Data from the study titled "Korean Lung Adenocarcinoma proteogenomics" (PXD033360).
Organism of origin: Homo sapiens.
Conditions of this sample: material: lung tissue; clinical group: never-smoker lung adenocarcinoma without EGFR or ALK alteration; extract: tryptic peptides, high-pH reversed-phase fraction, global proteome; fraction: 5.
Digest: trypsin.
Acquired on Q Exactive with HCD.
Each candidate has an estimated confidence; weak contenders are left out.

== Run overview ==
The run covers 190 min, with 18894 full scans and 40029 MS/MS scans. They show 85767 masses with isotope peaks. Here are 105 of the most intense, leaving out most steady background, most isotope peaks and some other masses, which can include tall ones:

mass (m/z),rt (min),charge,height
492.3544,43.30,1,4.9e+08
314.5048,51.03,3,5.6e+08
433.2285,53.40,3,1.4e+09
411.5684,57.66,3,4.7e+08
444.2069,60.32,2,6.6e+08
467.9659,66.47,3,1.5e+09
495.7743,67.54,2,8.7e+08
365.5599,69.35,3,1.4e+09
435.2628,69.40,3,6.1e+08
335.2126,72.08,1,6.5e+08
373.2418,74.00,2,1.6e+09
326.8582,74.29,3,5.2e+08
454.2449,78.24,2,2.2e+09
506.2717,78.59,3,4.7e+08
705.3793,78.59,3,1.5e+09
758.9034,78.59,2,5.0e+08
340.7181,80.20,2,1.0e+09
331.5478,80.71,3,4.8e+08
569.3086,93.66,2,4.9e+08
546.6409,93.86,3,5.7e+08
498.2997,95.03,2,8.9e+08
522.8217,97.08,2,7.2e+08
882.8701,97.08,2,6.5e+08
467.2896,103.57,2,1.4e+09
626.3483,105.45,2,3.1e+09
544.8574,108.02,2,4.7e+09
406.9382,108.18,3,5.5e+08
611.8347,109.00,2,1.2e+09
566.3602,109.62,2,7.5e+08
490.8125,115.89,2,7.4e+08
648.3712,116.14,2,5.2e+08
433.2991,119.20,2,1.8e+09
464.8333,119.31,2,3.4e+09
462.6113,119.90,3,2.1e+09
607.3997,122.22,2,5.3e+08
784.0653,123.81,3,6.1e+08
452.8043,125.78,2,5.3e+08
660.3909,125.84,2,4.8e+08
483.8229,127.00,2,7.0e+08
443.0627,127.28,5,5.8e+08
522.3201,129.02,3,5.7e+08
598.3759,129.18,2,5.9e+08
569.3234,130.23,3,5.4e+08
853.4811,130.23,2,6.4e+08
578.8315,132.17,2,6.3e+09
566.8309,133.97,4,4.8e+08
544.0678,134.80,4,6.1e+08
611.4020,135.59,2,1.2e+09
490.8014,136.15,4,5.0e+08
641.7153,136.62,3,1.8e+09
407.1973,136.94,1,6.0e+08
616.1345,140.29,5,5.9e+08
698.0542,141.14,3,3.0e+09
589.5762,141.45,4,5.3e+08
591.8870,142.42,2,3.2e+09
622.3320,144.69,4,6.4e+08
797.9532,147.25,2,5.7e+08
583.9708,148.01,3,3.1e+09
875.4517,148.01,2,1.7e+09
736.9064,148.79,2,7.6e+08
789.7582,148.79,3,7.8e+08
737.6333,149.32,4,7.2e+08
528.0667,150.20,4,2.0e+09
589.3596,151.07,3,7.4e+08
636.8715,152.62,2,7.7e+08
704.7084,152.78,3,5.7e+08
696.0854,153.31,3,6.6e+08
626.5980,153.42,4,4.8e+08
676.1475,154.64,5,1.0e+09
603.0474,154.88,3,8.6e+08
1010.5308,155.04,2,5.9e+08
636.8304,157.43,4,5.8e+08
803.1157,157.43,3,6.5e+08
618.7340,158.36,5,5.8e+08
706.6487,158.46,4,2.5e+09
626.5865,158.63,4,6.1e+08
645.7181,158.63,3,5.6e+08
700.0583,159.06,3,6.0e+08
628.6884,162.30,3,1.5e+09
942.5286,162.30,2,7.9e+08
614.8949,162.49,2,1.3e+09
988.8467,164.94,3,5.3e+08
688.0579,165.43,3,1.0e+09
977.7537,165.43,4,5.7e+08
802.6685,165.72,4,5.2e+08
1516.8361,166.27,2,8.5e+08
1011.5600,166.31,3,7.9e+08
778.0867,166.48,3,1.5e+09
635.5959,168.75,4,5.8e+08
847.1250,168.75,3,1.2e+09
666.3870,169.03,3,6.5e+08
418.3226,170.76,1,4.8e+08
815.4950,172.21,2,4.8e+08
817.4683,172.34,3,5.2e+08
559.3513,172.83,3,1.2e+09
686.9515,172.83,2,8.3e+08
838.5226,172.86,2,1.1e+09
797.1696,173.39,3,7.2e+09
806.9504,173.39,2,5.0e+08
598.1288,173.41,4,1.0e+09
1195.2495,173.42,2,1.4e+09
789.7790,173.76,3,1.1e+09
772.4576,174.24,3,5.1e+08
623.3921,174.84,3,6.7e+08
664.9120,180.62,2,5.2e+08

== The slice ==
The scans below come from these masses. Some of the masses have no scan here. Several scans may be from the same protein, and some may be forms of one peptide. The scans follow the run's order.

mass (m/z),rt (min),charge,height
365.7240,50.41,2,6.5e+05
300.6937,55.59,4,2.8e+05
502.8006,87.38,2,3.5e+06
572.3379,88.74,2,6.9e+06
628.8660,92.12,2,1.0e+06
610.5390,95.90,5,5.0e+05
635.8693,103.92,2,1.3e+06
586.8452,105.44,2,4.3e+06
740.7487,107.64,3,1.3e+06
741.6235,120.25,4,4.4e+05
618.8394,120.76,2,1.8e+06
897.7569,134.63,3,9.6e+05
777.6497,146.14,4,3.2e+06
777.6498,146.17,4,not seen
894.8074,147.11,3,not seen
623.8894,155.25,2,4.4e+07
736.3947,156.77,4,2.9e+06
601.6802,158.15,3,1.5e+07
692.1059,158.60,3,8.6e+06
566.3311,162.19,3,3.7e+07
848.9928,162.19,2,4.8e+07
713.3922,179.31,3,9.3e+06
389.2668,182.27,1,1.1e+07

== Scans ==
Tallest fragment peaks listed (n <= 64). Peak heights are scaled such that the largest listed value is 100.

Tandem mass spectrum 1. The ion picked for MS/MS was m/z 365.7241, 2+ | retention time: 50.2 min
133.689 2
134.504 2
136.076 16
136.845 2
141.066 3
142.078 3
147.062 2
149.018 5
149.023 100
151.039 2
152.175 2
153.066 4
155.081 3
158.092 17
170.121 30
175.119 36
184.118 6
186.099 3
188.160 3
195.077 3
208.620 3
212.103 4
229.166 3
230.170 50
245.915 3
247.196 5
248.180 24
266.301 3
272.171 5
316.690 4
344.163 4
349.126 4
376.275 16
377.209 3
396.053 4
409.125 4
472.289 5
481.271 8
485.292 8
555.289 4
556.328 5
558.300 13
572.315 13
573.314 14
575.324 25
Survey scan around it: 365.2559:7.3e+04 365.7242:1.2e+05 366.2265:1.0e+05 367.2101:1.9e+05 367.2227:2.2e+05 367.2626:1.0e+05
Top candidate: unknown

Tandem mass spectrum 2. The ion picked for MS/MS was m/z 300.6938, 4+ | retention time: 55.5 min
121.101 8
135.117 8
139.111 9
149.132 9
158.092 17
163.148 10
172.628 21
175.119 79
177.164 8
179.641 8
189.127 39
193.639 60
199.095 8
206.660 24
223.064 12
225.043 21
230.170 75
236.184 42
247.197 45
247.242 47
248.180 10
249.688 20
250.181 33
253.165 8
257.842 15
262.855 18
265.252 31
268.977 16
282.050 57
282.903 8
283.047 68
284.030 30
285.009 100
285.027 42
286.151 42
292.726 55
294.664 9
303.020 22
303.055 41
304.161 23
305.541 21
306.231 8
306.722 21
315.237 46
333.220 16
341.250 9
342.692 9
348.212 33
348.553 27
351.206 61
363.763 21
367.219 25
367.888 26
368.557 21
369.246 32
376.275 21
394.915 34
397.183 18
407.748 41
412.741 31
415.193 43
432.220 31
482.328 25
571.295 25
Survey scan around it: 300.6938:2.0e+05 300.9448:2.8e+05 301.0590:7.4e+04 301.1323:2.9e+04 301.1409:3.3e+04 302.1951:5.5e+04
Top candidate: (+229.16)-RLLRQER
Assignment confidence: high, 85%
Not ruled out: (+229.16)-RLLQRER (very low, 10%)
More than one peptide fits the precursor and some of the fragments.
Explained peaks (top candidate): y1+ +R at 175.119; y2+ +E at 304.161; y3+ +Q at 432.220; y4++ +R at 294.664; y5++ +L at 351.206; y6++ +L at 407.748; b1++ +(+229.16)-R at 193.639; b2++ +L at 250.181; b3++ +L at 306.722; y1-NH3+ at 158.092; y2-H2O+ at 286.151; y3-NH3+ at 415.193; y4-NH3+ at 571.295; y5-NH3++ at 342.692; b2-NH3+ at 482.328; tag ion at 230.170

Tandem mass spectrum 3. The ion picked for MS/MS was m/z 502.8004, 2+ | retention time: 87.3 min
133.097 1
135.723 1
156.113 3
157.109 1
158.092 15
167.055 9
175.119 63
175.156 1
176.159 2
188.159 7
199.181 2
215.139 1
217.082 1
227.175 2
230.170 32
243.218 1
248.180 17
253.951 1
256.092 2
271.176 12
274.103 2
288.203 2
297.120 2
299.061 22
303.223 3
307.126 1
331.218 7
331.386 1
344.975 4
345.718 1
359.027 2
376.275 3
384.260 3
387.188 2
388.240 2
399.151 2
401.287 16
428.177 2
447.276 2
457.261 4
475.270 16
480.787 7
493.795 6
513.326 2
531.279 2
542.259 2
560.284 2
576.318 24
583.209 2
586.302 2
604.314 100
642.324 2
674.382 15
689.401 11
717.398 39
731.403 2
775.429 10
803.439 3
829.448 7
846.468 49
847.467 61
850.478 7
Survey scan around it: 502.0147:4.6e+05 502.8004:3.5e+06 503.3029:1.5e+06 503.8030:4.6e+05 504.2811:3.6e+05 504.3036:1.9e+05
Top candidate: (+229.16)-TGSEIIR
Assignment confidence: moderate, 80%
Explained peaks: y1+ +R at 175.119; y2+ +I at 288.203; y3+ +I at 401.287; y6+ +GSE at 674.382; b1+ +(+229.16)-T at 331.218; b2+ +G at 388.240; b3+ +S at 475.270; b4+ +E at 604.314; b5+ +I at 717.398; y1-H2O+ at 157.109; y1-NH3+ at 158.092; y2-NH3+ at 271.176; y3-NH3+ at 384.260; b3-H2O+ at 457.261; b4-H2O+ at 586.302; a1+ at 303.223; a3+ at 447.276; a4+ at 576.318; a5+ at 689.401; p-H2O++ at 493.795; internal II-CO at 199.181; internal SE at 217.082; internal II at 227.175; internal GSE-H2O at 256.092; internal GSE at 274.103; internal GSEI at 387.188; tag ion at 230.170

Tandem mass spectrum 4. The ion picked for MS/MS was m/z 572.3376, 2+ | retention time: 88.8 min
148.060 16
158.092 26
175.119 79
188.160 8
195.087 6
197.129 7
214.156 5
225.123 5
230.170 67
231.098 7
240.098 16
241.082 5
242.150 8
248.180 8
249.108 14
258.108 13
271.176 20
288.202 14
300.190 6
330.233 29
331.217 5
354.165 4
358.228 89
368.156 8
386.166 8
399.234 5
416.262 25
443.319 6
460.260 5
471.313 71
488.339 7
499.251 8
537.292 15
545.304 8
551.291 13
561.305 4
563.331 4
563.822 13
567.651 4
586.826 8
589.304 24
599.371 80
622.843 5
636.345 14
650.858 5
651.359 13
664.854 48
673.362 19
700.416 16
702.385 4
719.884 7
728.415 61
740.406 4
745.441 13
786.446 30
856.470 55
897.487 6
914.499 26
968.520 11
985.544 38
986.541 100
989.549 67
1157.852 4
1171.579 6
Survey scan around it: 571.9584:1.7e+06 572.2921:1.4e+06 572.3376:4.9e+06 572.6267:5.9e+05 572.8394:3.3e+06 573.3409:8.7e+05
Top candidate: (+229.16)-QLQEQIR
Assignment confidence: low, 60%
Not ruled out: (+229.16)-QLQEQLR (very low, 35%)
These differ only by I and L, which have the same mass.
Explained peaks (top candidate): y1+ +R at 175.119; y2+ +I at 288.202; y3+ +Q at 416.262; y4+ +E at 545.304; y5+ +Q at 673.362; y6+ +L at 786.446; b1+ +(+229.16)-Q at 358.228; b2+ +L at 471.313; b3+ +Q at 599.371; b4+ +E at 728.415; b5+ +Q at 856.470; y1-NH3+ at 158.092; y2-NH3+ at 271.176; y3-NH3+ at 399.234; a1+ at 330.233; a2+ at 443.319; a4+ at 700.416; p-H2O++ at 563.331; p-NH3++ at 563.822; internal LQ-CO at 214.156; internal QE-H2O at 240.098; internal LQ at 242.150; internal QE at 258.108; internal QEQ-H2O at 368.156; internal QEQ at 386.166; internal LQEQ at 499.251; tag ion at 230.170

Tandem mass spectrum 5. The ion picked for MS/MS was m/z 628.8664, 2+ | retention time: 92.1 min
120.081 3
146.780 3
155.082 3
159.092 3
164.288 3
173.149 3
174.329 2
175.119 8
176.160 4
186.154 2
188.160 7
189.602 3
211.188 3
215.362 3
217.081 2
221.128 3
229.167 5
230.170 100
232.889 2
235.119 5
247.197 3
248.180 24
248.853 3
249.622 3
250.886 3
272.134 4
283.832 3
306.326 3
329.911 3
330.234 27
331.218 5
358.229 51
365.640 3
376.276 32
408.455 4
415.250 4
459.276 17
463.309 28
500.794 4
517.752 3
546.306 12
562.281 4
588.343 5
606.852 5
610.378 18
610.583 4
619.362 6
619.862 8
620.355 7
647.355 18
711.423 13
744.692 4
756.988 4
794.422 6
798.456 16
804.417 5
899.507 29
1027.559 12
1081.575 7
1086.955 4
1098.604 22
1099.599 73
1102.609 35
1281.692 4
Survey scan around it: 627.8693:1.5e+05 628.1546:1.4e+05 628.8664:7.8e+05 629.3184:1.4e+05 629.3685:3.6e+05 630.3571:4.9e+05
Top candidate: (+229.16)-QTSTFSK(+229.16)
Assignment confidence: very high, 99%
Explained peaks: y1+ +K(+229.16) at 376.276; y2+ +S at 463.309; y3+ +F at 610.378; y4+ +T at 711.423; y5+ +S at 798.456; y6+ +T at 899.507; b1+ +(+229.16)-Q at 358.229; b2+ +T at 459.276; b3+ +S at 546.306; b4+ +T at 647.355; b5+ +F at 794.422; a1+ at 330.234; a4+ at 619.362; p-H2O++ at 619.862; p-NH3++ at 620.355; imm(F) at 120.081; tag ion at 230.170

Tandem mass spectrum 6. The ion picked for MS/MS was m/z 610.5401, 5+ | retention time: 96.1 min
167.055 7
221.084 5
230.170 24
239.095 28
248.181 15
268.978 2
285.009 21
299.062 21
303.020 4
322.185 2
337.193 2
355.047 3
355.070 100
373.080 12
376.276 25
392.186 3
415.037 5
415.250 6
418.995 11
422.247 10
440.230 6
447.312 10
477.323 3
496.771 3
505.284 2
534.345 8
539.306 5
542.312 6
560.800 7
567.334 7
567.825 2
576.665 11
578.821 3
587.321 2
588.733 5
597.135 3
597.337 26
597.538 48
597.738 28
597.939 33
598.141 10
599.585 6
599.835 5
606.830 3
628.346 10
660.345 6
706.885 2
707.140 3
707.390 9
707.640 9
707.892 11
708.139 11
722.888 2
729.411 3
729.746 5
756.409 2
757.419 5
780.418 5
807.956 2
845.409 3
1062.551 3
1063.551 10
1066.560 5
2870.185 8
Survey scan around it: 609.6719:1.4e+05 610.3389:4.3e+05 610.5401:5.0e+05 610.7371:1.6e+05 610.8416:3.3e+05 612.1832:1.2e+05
Top candidate: no reliable match

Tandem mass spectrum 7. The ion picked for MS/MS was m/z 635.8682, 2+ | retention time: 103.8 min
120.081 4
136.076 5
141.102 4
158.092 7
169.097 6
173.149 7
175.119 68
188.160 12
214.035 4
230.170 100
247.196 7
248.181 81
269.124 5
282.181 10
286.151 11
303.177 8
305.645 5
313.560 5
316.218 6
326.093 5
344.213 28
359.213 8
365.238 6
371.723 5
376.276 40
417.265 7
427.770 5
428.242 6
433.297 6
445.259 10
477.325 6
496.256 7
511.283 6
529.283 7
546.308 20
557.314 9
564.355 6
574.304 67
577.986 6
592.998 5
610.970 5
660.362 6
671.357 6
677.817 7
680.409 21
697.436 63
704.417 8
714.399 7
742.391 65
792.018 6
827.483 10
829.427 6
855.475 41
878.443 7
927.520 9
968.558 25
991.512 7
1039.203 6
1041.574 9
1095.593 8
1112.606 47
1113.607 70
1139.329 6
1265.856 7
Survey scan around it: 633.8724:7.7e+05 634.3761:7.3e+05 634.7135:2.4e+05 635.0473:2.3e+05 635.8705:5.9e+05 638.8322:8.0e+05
Top candidate: (+229.16)-NTEPALLQR
Assignment confidence: very high, 99%
Explained peaks: y1+ +R at 175.119; y2+ +Q at 303.177; y6+ at 697.436; y8+ +TE at 927.520; b1+ +(+229.16)-N at 344.213; b2+ +T at 445.259; b3+ +E at 574.304; b4+ +P at 671.357; b5+ +A at 742.391; b6+ +L at 855.475; b7+ +L at 968.558; y1-NH3+ at 158.092; y2-NH3+ at 286.151; y6-NH3+ at 680.409; a1+ at 316.218; a2+ at 417.265; a3+ at 546.308; a5+ at 714.399; a6+ at 827.483; internal PA-CO at 141.102; internal PA at 169.097; internal PAL at 282.181; tag ion at 230.170

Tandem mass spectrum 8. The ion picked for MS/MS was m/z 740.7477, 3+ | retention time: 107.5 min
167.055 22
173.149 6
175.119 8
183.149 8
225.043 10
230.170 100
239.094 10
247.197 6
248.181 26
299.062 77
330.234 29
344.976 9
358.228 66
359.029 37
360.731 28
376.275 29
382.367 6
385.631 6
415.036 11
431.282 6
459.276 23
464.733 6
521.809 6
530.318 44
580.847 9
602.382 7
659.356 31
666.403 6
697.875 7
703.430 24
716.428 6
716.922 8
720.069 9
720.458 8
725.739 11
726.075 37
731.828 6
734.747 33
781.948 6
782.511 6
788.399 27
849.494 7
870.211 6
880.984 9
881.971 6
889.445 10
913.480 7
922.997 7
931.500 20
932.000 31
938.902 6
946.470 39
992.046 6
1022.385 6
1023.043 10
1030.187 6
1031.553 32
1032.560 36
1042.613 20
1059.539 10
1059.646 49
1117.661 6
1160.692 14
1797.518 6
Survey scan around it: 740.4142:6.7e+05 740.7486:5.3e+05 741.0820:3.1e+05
Top candidate: (+229.16)-QTAEETGLTPLETSRK(+229.16) via the M+1 peak
Assignment confidence: very high, 99%
Explained peaks: y1+ +K(+229.16) at 376.275; y4+ +TSR at 720.458; y4++ at 360.731; y5+ +E at 849.494; y7+ +PL at 1059.646; y8+ +T at 1160.692; y8++ at 580.847; y11++ +TGL at 716.428; y14++ +AEE at 880.984; y15++ +T at 931.500; b1+ +(+229.16)-Q at 358.228; b2+ +T at 459.276; b3+ +A at 530.318; b4+ +E at 659.356; b5+ +E at 788.399; b6+ +T at 889.445; b7+ +G at 946.470; b8+ +L at 1059.539; y3-NH3+ at 602.382; y4-NH3+ at 703.430; y7-NH3+ at 1042.613; y7-NH3++ at 521.809; y15-NH3++ at 922.997; b15-H2O++ at 913.480; a1+ at 330.234; a2+ at 431.282; a8+ at 1031.553; p-NH3+++ at 734.747; tag ion at 230.170; y15++ isotope at 932.000; a8+ isotope at 1032.560

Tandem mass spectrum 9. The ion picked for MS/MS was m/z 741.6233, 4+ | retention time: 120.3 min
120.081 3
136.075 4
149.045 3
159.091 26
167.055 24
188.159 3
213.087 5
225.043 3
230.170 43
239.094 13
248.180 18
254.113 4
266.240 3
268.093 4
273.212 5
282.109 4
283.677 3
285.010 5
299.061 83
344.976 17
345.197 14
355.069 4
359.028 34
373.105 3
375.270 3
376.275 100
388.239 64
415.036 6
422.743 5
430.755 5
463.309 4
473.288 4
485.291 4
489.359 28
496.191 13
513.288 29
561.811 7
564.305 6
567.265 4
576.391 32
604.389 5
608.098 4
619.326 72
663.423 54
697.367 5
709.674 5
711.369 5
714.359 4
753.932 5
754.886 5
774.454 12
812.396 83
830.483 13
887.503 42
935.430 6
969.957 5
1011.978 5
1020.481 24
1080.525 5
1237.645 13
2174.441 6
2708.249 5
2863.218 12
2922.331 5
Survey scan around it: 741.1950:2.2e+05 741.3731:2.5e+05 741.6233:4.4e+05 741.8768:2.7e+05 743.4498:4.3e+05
Top candidate: (+229.16)-DESGFK(+229.16)DPSSDWEM(+15.99)SQSSIK(+229.16)
Assignment confidence: high, 90%
Explained peaks: y1+ +K(+229.16) at 376.275; y2+ +I at 489.359; y3+ +S at 576.391; y4+ +S at 663.423; b1+ +(+229.16)-D at 345.197; b6++ at 561.811; b7+ +D at 1237.645; b7++ at 619.326; b9++ +PS at 711.369; b10++ +S at 754.886; b11++ +D at 812.396; b13++ +WE at 969.957; y5-NH3+ at 774.454; y6-H2O++ at 430.755; internal DP at 213.087; internal K(+229.16)D at 473.288; imm(F) at 120.081; imm(W) at 159.091; tag ion at 230.170

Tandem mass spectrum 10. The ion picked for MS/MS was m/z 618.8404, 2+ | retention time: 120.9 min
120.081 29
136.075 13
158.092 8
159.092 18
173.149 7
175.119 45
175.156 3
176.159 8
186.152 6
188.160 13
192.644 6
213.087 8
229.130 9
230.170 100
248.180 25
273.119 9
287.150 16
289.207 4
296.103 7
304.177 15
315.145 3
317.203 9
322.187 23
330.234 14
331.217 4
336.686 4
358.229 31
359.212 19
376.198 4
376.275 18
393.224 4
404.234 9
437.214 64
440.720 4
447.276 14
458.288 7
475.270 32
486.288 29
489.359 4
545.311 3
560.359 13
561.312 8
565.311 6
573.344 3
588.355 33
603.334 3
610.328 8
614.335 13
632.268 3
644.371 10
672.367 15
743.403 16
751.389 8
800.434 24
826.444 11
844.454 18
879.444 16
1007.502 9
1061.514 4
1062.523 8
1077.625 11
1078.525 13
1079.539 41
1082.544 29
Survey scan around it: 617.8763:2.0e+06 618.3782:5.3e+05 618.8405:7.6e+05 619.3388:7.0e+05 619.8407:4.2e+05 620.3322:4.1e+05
Top candidate: (+229.16)-QQWATFAR
Assignment confidence: very high, 99%
Explained peaks: y1+ +R at 175.119; y3+ +FA at 393.224; y5+ +AT at 565.311; y6+ +W at 751.389; y6++ at 376.198; y7+ +Q at 879.444; b1+ +(+229.16)-Q at 358.229; b2+ +Q at 486.288; b3+ +W at 672.367; b4+ +A at 743.403; b5+ +T at 844.454; y1-NH3+ at 158.092; y2-NH3+ at 229.130; b5-H2O+ at 826.444; a1+ at 330.234; a2+ at 458.288; a3+ at 644.371; p-NH3++ at 610.328; imm(F) at 120.081; imm(W) at 159.092; tag ion at 230.170

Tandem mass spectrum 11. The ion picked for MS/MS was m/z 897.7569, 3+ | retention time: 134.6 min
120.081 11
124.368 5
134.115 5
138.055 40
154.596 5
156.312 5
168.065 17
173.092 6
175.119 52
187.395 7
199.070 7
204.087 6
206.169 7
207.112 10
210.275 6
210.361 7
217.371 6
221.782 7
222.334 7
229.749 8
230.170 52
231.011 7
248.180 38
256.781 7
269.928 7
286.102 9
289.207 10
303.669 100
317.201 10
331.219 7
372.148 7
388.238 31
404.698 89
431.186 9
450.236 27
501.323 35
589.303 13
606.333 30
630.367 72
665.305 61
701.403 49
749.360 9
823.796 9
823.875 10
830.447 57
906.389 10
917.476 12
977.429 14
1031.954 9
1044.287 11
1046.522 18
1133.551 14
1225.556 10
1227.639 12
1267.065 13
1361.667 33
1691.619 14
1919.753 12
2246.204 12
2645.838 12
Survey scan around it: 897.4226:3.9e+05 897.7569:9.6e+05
Top candidate: (+229.16)-SALEAESESLDSFTADSDSTSRR via the M+1 peak
Assignment confidence: very high, 99%
Explained peaks: y1+ +R at 175.119; y2+ +R at 331.219; y5+ +STS at 606.333; y5++ at 303.669; y7++ +SD at 404.698; y12++ at 665.305; b1+ +(+229.16)-S at 317.201; b2+ +A at 388.238; b3+ +L at 501.323; b4+ +E at 630.367; b5+ +A at 701.403; b6+ +E at 830.447; b7+ +S at 917.476; b8+ +E at 1046.522; b9+ +S at 1133.551; b11+ +LD at 1361.667; y5-NH3+ at 589.303; y8-NH3+ at 906.389; y9-NH3+ at 977.429; y11-NH3+ at 1225.556; a1+ at 289.207; internal TA at 173.092; imm(F) at 120.081; tag ion at 230.170

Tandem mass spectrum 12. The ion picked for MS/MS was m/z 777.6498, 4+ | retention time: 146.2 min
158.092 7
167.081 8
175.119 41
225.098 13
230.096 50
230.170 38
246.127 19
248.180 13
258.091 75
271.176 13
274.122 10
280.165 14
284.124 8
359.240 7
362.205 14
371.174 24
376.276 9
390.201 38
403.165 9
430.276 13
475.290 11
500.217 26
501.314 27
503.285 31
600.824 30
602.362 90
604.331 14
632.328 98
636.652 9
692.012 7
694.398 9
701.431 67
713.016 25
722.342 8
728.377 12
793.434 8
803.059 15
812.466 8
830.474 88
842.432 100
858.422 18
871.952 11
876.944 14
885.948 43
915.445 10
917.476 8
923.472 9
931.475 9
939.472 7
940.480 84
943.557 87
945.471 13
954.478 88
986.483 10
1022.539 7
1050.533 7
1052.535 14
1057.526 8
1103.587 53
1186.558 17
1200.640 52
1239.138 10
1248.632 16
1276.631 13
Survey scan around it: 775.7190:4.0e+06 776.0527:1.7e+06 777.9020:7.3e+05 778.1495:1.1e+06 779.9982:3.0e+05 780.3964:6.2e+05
Top candidate: (+229.16)-C(+57.02)LEPEGAAELRLDSHPC(+57.02)LEVTAAALR
Assignment confidence: very high, 99%
Explained peaks: y1+ +R at 175.119; y3+ +AL at 359.240; y4+ +A at 430.276; y5+ +A at 501.314; y6+ +T at 602.362; y7+ +V at 701.431; y8+ +E at 830.474; y9+ +L at 943.557; y10+ +C(+57.02) at 1103.587; y11+ +P at 1200.640; y11++ at 600.824; b1+ +(+229.16)-C(+57.02) at 390.201; b2+ +L at 503.285; b3+ +E at 632.328; b5+ +PE at 858.422; b6+ +G at 915.445; b7+ +A at 986.483; b8+ +A at 1057.526; b9+ +E at 1186.558; b11++ +LR at 728.377; b13++ +LD at 842.432; b14++ +S at 885.948; b15++ +H at 954.478; b15+++ at 636.652; b17+++ +PC(+57.02) at 722.342; b19+++ +LE at 803.059; y1-NH3+ at 158.092; y2-NH3+ at 271.176; y8-H2O+ at 812.466; b14-H2O++ at 876.944; b15-H2O++ at 945.471; a1+ at 362.205; a2+ at 475.290; a3+ at 604.331; internal SH at 225.098; internal PC(+57.02)-CO at 230.096; internal C(+57.02)L-CO at 246.127; internal PC(+57.02) at 258.091; internal C(+57.02)L at 274.122; internal PEG at 284.124; internal PC(+57.02)L at 371.174; internal C(+57.02)LE at 403.165; internal PC(+57.02)LE at 500.217; tag ion at 230.170

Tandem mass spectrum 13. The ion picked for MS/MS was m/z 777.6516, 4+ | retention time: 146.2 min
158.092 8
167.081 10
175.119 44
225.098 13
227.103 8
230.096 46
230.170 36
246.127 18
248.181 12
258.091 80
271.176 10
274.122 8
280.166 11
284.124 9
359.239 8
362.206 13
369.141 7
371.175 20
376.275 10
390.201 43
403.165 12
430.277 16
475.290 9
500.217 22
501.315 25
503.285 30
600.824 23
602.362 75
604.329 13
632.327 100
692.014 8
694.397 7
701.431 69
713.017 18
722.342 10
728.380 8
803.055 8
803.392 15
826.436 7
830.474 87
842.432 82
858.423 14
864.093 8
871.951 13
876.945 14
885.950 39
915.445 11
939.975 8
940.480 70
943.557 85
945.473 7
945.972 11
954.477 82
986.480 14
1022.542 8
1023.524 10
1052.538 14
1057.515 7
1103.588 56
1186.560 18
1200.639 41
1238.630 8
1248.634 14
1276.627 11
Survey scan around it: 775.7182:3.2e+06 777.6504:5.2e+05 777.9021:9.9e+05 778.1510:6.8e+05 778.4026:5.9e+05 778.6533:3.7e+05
The same precursor as scan 12 and at about the same time. Recurring here: scan 12's y5+, y6+, y7+, y8+, y9+, y10+, y11+ and y11++.
Top candidate: (+229.16)-C(+57.02)LEPEGAAELRLDSHPC(+57.02)LEVTAAALR
Assignment confidence: very high, 99%
Explained peaks: y1+ +R at 175.119; y3+ +AL at 359.239; y4+ +A at 430.277; y5+ +A at 501.315; y6+ +T at 602.362; y7+ +V at 701.431; y8+ +E at 830.474; y9+ +L at 943.557; y10+ +C(+57.02) at 1103.588; y11+ +P at 1200.639; y11++ at 600.824; y23++ at 1238.630; b1+ +(+229.16)-C(+57.02) at 390.201; b2+ +L at 503.285; b3+ +E at 632.327; b5+ +PE at 858.423; b6+ +G at 915.445; b7+ +A at 986.480; b8+ +A at 1057.515; b9+ +E at 1186.560; b11++ +LR at 728.380; b13++ +LD at 842.432; b14++ +S at 885.950; b15++ +H at 954.477; b17+++ +PC(+57.02) at 722.342; b19+++ +LE at 803.055; y1-NH3+ at 158.092; y2-NH3+ at 271.176; b14-H2O++ at 876.945; b15-H2O++ at 945.473; b15-NH3++ at 945.972; a1+ at 362.206; a2+ at 475.290; a3+ at 604.329; internal SH at 225.098; internal EP at 227.103; internal PC(+57.02)-CO at 230.096; internal C(+57.02)L-CO at 246.127; internal PC(+57.02) at 258.091; internal C(+57.02)L at 274.122; internal PEG at 284.124; internal PC(+57.02)L at 371.175; internal C(+57.02)LE at 403.165; internal PC(+57.02)LE at 500.217; tag ion at 230.170; b19+++ isotope at 803.392

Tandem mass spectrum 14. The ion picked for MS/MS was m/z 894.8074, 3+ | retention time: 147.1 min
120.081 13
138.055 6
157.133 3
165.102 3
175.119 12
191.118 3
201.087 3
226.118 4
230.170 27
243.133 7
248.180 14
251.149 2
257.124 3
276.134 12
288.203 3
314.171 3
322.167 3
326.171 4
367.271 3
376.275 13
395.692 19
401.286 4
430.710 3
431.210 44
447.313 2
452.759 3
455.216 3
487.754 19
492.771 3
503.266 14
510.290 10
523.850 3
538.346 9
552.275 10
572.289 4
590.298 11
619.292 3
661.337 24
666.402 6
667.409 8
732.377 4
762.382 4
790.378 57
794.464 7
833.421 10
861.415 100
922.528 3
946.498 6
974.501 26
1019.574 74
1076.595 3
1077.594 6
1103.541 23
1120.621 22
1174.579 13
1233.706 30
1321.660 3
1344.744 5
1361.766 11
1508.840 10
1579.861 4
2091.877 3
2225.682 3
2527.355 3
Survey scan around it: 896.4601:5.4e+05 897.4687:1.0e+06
Top candidate: (+229.16)-ASDSAEAIEAFQLTPQQQHLIR
Assignment confidence: very high, 99%
Explained peaks: y1+ +R at 175.119; y2+ +I at 288.203; y3+ +L at 401.286; y4+ +H at 538.346; y5+ +Q at 666.402; y6+ +Q at 794.464; y7+ +Q at 922.528; y8+ +P at 1019.574; y8++ at 510.290; y9+ +T at 1120.621; y10+ +L at 1233.706; y11+ +Q at 1361.766; y12+ +F at 1508.840; y13+ +A at 1579.861; b3+ +(+229.16)-ASD at 503.266; b4+ +S at 590.298; b5+ +A at 661.337; b6+ +E at 790.378; b7+ +A at 861.415; b8+ +I at 974.501; b9+ +E at 1103.541; b10+ +A at 1174.579; y11-NH3+ at 1344.744; b4-H2O+ at 572.289; a6+ at 762.382; a7+ at 833.421; a8+ at 946.498; internal AE at 201.087; internal PQ at 226.118; internal IE at 243.133; internal HL at 251.149; internal QQ at 257.124; internal FQ at 276.134; internal EAI at 314.171; internal PQQQH at 619.292; internal PQQQHL at 732.377; imm(F) at 120.081; tag ion at 230.170

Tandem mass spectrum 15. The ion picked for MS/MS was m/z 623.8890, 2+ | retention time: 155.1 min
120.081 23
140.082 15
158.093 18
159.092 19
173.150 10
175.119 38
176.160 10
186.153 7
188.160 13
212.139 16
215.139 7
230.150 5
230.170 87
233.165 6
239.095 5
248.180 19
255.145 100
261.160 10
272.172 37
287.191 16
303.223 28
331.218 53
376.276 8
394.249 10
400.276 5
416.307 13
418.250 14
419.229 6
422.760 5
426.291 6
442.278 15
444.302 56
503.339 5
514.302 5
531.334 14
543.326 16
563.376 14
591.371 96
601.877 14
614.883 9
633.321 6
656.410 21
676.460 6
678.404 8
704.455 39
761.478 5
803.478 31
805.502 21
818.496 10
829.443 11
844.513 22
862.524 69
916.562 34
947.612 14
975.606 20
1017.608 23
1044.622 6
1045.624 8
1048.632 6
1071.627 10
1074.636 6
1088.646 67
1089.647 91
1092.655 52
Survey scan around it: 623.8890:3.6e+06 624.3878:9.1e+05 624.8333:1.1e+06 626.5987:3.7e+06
Top candidate: (+229.16)-TLFITGLPR
Assignment confidence: very high, 99%
Explained peaks: y1+ +R at 175.119; y2+ +P at 272.172; y4+ +GL at 442.278; y5+ +T at 543.326; y6+ +I at 656.410; y7+ +F at 803.478; y8+ +L at 916.562; b1+ +(+229.16)-T at 331.218; b2+ +L at 444.302; b3+ +F at 591.371; b4+ +I at 704.455; b5+ +T at 805.502; b6+ +G at 862.524; b7+ +L at 975.606; y1-NH3+ at 158.093; y2-NH3+ at 255.145; b2-H2O+ at 426.291; b6-H2O+ at 844.513; a1+ at 303.223; a2+ at 416.307; a3+ at 563.376; a4+ at 676.460; a7+ at 947.612; p-H2O++ at 614.883; internal IT at 215.139; internal LF-CO at 233.165; internal LF at 261.160; internal FITG at 419.229; imm(F) at 120.081; tag ion at 230.170

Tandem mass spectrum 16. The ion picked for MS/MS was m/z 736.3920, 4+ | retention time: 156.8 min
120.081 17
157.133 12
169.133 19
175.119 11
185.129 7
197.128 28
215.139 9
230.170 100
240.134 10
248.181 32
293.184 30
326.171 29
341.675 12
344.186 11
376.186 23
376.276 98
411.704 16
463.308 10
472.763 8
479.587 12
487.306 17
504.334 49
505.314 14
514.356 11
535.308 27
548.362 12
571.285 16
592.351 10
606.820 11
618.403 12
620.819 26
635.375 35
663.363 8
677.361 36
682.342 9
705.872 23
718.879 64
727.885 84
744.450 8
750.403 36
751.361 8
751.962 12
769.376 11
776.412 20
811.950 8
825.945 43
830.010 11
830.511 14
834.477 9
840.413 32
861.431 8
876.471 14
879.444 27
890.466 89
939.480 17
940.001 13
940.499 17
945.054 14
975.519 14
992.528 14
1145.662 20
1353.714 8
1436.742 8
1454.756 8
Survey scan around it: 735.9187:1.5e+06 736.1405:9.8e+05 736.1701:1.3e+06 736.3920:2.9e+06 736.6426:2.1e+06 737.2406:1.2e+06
Top candidate: (+229.16)-VC(+57.02)HREETVLTPVEVAIEDMQK(+229.16) via the M+1 peak
Assignment confidence: very high, 99%
Explained peaks: y1+ +K(+229.16) at 376.276; y2+ +Q at 504.334; y3+ +M at 635.375; y4+ +D at 750.403; y5+ +E at 879.444; y6+ +I at 992.528; b7++ at 571.285; b8++ +V at 620.819; b9+ +L at 1353.714; b9++ at 677.361; b10+ +T at 1454.756; b10++ at 727.885; b11++ +P at 776.412; b12++ +V at 825.945; b13++ +E at 890.466; b14++ +V at 940.001; b15++ +A at 975.519; y2-NH3+ at 487.306; y5-H2O+ at 861.431; b10-H2O+ at 1436.742; b10-H2O++ at 718.879; internal AI-CO at 157.133; internal PV-CO at 169.133; internal AI at 185.129; internal PV at 197.128; internal LT at 215.139; internal PVE at 326.171; tag ion at 230.170; b14++ isotope at 940.499

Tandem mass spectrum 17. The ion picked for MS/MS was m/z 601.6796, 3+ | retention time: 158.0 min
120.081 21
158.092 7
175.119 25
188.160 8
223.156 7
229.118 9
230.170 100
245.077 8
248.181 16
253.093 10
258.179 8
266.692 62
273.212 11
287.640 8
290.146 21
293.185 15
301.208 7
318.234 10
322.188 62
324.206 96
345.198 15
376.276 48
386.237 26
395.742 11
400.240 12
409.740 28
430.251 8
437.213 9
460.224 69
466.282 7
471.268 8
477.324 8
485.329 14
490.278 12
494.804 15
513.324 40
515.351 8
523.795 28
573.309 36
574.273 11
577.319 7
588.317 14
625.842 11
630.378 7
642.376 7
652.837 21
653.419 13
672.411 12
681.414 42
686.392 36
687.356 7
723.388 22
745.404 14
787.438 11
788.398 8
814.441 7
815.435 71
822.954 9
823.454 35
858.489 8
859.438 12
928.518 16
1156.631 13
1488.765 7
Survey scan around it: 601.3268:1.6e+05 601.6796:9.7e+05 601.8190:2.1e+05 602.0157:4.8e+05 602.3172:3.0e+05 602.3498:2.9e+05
Top candidate: (+229.16)-DDILEILDDRK(+229.16)
Assignment confidence: very high, 99%
Explained peaks: y1+ +K(+229.16) at 376.276; y2++ +R at 266.692; y3++ +D at 324.206; y6++ +ILD at 494.804; y9++ +ILE at 672.411; b1+ +(+229.16)-D at 345.198; b2+ +D at 460.224; b3+ +I at 573.309; b4+ +L at 686.392; b5+ +E at 815.435; b6+ +I at 928.518; b8+ +LD at 1156.631; y2-NH3+ at 515.351; y2-NH3++ at 258.179; y3-NH3+ at 630.378; y4-NH3+ at 745.404; y5-NH3+ at 858.489; a5+ at 787.438; tag ion at 230.170

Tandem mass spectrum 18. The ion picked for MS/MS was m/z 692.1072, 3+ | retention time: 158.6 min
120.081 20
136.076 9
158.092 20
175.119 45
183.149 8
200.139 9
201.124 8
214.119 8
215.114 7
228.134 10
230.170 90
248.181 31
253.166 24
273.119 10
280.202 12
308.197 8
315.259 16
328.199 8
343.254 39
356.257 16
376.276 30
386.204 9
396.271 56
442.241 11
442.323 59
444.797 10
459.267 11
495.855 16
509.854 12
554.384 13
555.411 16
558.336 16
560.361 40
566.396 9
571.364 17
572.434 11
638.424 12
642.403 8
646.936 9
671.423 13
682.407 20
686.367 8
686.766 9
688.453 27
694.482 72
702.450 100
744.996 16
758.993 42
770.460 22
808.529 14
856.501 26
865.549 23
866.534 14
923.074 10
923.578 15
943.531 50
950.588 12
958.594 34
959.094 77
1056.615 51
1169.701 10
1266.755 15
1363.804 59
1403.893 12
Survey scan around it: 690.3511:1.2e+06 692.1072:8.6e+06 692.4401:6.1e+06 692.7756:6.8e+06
Top candidate: (+229.16)-LVIRPPIISGQIVNLGR
Assignment confidence: very high, 99%
Explained peaks: y1+ +R at 175.119; y4+ +NLG at 459.267; y5+ +V at 558.336; y6+ +I at 671.423; y8+ +GQ at 856.501; y9+ +S at 943.531; y10+ +I at 1056.615; y11+ +I at 1169.701; y12+ +P at 1266.755; y13+ +P at 1363.804; y13++ at 682.407; y16++ +VIR at 866.534; b1+ +(+229.16)-L at 343.254; b2+ +V at 442.323; b3+ +I at 555.411; b4++ +R at 356.257; b7++ +PPI at 509.854; b8++ +I at 566.396; b10++ +SG at 638.424; b11+ +Q at 1403.893; b11++ at 702.450; b12++ +I at 758.993; b13++ +V at 808.529; b14++ +N at 865.549; y1-NH3+ at 158.092; y2-NH3+ at 215.114; y3-NH3+ at 328.199; y4-NH3+ at 442.241; b4-NH3+ at 694.482; b5-NH3++ at 396.271; b6-NH3++ at 444.797; a1+ at 315.259; internal NL-CO at 200.139; internal IS at 201.124; internal VN at 214.119; internal NL at 228.134; internal SGQ at 273.119; internal PPI at 308.197; internal ISGQ at 386.204; tag ion at 230.170

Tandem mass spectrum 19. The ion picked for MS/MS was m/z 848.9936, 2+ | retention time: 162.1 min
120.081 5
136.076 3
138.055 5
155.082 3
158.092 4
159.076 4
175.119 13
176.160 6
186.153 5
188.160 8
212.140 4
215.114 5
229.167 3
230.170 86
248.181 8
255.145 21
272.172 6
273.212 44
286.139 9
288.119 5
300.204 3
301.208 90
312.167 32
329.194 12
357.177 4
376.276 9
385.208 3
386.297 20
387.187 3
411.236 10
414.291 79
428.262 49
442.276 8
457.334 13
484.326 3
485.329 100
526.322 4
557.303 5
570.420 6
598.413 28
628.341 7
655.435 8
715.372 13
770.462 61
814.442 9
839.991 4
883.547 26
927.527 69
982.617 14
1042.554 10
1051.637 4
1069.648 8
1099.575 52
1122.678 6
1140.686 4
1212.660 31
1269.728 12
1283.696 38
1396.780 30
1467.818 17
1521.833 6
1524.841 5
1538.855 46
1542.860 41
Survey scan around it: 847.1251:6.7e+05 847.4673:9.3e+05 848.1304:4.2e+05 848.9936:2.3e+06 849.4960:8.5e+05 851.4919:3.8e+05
Top candidate: (+229.16)-ALAIGDLVSAEVGPR
Assignment confidence: very high, 99%
Explained peaks: y1+ +R at 175.119; y2+ +P at 272.172; y3+ +G at 329.194; y4+ +V at 428.262; y5+ +E at 557.303; y6+ +A at 628.341; y7+ +S at 715.372; y8+ +V at 814.442; y9+ +L at 927.527; y10+ +D at 1042.554; y11+ +G at 1099.575; y12+ +I at 1212.660; y13+ +A at 1283.696; y14+ +L at 1396.780; b1+ +(+229.16)-A at 301.208; b2+ +L at 414.291; b3+ +A at 485.329; b4+ +I at 598.413; b5+ +G at 655.435; b6+ +D at 770.462; b7+ +L at 883.547; b8+ +V at 982.617; b9+ +S at 1069.648; b10+ +A at 1140.686; b11+ +E at 1269.728; y1-NH3+ at 158.092; y2-NH3+ at 255.145; y3-NH3+ at 312.167; y4-NH3+ at 411.236; b9-H2O+ at 1051.637; b10-H2O+ at 1122.678; a1+ at 273.212; a2+ at 386.297; a3+ at 457.334; a4+ at 570.420; p-H2O++ at 839.991; internal GP at 155.082; internal SA at 159.076; internal IGD at 286.139; internal SAE at 288.119; internal AIGD at 357.177; internal GDLV at 385.208; internal VSAE at 387.187; tag ion at 230.170

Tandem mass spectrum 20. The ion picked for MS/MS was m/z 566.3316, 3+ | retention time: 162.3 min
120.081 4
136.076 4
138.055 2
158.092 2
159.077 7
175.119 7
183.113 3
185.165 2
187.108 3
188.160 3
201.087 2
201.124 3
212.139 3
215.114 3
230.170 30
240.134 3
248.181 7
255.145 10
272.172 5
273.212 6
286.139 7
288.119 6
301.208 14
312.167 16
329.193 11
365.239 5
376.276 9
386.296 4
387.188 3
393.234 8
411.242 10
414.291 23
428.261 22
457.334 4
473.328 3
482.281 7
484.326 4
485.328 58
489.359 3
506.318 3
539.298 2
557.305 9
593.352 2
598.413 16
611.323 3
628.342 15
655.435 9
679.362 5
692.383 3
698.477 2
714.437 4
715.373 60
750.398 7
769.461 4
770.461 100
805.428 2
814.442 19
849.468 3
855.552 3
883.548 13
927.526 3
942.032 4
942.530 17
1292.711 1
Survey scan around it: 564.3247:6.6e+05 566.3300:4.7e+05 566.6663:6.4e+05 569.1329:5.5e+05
Same neutral mass as scan 19, in a different charge state and at about the same time. The peaks in common include scan 19's y2+, y3+, y4+, y5+, y6+, y7+, y8+ and y9+.
Top candidate: (+229.16)-ALAIGDLVSAEVGPR
Assignment confidence: very high, 99%
Explained peaks: y1+ +R at 175.119; y2+ +P at 272.172; y3+ +G at 329.193; y4+ +V at 428.261; y5+ +E at 557.305; y6+ +A at 628.342; y7+ +S at 715.373; y8+ +V at 814.442; y9+ +L at 927.526; b1+ +(+229.16)-A at 301.208; b2+ +L at 414.291; b3+ +A at 485.328; b4+ +I at 598.413; b5+ +G at 655.435; b6+ +D at 770.461; b7+ +L at 883.548; y1-NH3+ at 158.092; y2-NH3+ at 255.145; y3-NH3+ at 312.167; y5-H2O+ at 539.298; a1+ at 273.212; a2+ at 386.296; a3+ at 457.334; a7+ at 855.552; internal SA at 159.077; internal VS at 187.108; internal AE at 201.087; internal IGD at 286.139; internal SAE at 288.119; internal VSAE at 387.188; tag ion at 230.170

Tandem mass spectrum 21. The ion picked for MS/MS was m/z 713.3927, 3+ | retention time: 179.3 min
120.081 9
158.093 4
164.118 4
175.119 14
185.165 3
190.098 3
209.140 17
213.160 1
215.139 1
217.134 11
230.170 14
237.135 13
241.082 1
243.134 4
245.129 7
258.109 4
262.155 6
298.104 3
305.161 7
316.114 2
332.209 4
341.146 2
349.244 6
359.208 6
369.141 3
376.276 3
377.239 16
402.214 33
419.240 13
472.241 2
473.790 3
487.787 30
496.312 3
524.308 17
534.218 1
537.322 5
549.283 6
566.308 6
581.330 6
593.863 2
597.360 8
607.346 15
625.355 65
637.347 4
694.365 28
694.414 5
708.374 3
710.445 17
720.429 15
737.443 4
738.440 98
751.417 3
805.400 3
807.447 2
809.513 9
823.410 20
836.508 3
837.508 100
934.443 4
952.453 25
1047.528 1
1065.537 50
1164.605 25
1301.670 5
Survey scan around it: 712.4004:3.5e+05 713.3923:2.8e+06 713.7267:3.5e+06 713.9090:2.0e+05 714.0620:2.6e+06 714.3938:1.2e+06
Top candidate: (+229.16)-FFTLVHVLEEGAFPFR
Assignment confidence: very high, 99%
Explained peaks: y1+ +R at 175.119; y3+ +PF at 419.240; y4+ +F at 566.308; y5+ +A at 637.347; y6+ +G at 694.365; y7+ +E at 823.410; y8+ +E at 952.453; y9+ +L at 1065.537; y10+ +V at 1164.605; y11+ +H at 1301.670; b1+ +(+229.16)-F at 377.239; b2+ +F at 524.308; b3+ +T at 625.355; b4+ +L at 738.440; b5+ +V at 837.508; b6++ +H at 487.787; b7++ +V at 537.322; b8++ +L at 593.863; b11++ +EEG at 751.417; y1-NH3+ at 158.093; y2-NH3+ at 305.161; y3-NH3+ at 402.214; y4-NH3+ at 549.283; y7-H2O+ at 805.400; y8-H2O+ at 934.443; y9-H2O+ at 1047.528; b3-H2O+ at 607.346; b4-H2O+ at 720.429; a1+ at 349.244; a2+ at 496.312; a3+ at 597.360; a4+ at 710.445; a5+ at 809.513; internal LV-CO at 185.165; internal VH-CO at 209.140; internal LV at 213.160; internal TL at 215.139; internal FP-CO at 217.134; internal VH at 237.135; internal LE at 243.134; internal FP at 245.129; internal EGA at 258.109; internal EEG-H2O at 298.104; internal EEG at 316.114; imm(F) at 120.081; tag ion at 230.170

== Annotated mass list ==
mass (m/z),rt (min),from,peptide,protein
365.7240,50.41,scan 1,not assigned,-
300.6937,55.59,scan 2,(+229.16)-RLLRQER,PPP1R9B
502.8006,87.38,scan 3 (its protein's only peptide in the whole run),(+229.16)-TGSEIIR (uncertain),"SYTL4, if the peptide is right (rests on one peptide)"
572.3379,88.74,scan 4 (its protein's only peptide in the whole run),(+229.16)-QLQEQIR (I or L uncertain),SARS2 (or a close relative) (rests on one peptide)
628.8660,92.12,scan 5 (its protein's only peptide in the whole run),(+229.16)-QTSTFSK(+229.16),BCAR1 (rests on one peptide)
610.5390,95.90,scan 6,not assigned,-
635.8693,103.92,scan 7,(+229.16)-NTEPALLQR,DOCK6
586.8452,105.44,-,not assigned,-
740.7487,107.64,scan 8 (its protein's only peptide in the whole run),(+229.16)-QTAEETGLTPLETSRK(+229.16) via the M+1 peak,CDC16 (rests on one peptide)
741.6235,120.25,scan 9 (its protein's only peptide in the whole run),(+229.16)-DESGFK(+229.16)DPSSDWEM(+15.99)SQSSIK(+229.16),CDC16 (rests on one peptide)
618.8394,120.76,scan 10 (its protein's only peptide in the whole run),(+229.16)-QQWATFAR,MRPL13 (rests on one peptide)
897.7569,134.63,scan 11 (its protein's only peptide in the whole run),(+229.16)-SALEAESESLDSFTADSDSTSRR via the M+1 peak,SYTL4 (rests on one peptide)
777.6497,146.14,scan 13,(+229.16)-C(+57.02)LEPEGAAELRLDSHPC(+57.02)LEVTAAALR,RNPEP
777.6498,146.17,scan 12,(+229.16)-C(+57.02)LEPEGAAELRLDSHPC(+57.02)LEVTAAALR,RNPEP
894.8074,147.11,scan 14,(+229.16)-ASDSAEAIEAFQLTPQQQHLIR,UHRF2
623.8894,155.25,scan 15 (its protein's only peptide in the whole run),(+229.16)-TLFITGLPR,TMEM63A (rests on one peptide)
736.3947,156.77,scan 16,(+229.16)-VC(+57.02)HREETVLTPVEVAIEDMQK(+229.16) via the M+1 peak,DOCK6
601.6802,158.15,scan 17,(+229.16)-DDILEILDDRK(+229.16),EPS8
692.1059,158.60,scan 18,(+229.16)-LVIRPPIISGQIVNLGR,DOCK6
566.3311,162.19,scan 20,(+229.16)-ALAIGDLVSAEVGPR,RNPEP
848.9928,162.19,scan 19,(+229.16)-ALAIGDLVSAEVGPR,RNPEP
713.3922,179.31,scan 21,(+229.16)-FFTLVHVLEEGAFPFR,DOCK6
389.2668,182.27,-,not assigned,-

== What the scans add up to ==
- Scans 7, 16, 18 and 21: 4 peptides of Dedicator of cytokinesis protein 6 (DOCK6, Q96HP0). These scans cover residues 727-742, 786-802, 1263-1271 and 1891-1911 of its 2047 residues.
- Scans 8 and 9: 2 peptides of Cell division cycle protein 16 homolog (CDC16, Q13042). These scans cover residues 110-129 and 573-588 of its 620 residues.
- Scans 12, 13, 19 and 20: 2 peptides of Aminopeptidase B (RNPEP, Q9H4A4). These scans cover residues 69-94 and 232-246 of its 650 residues.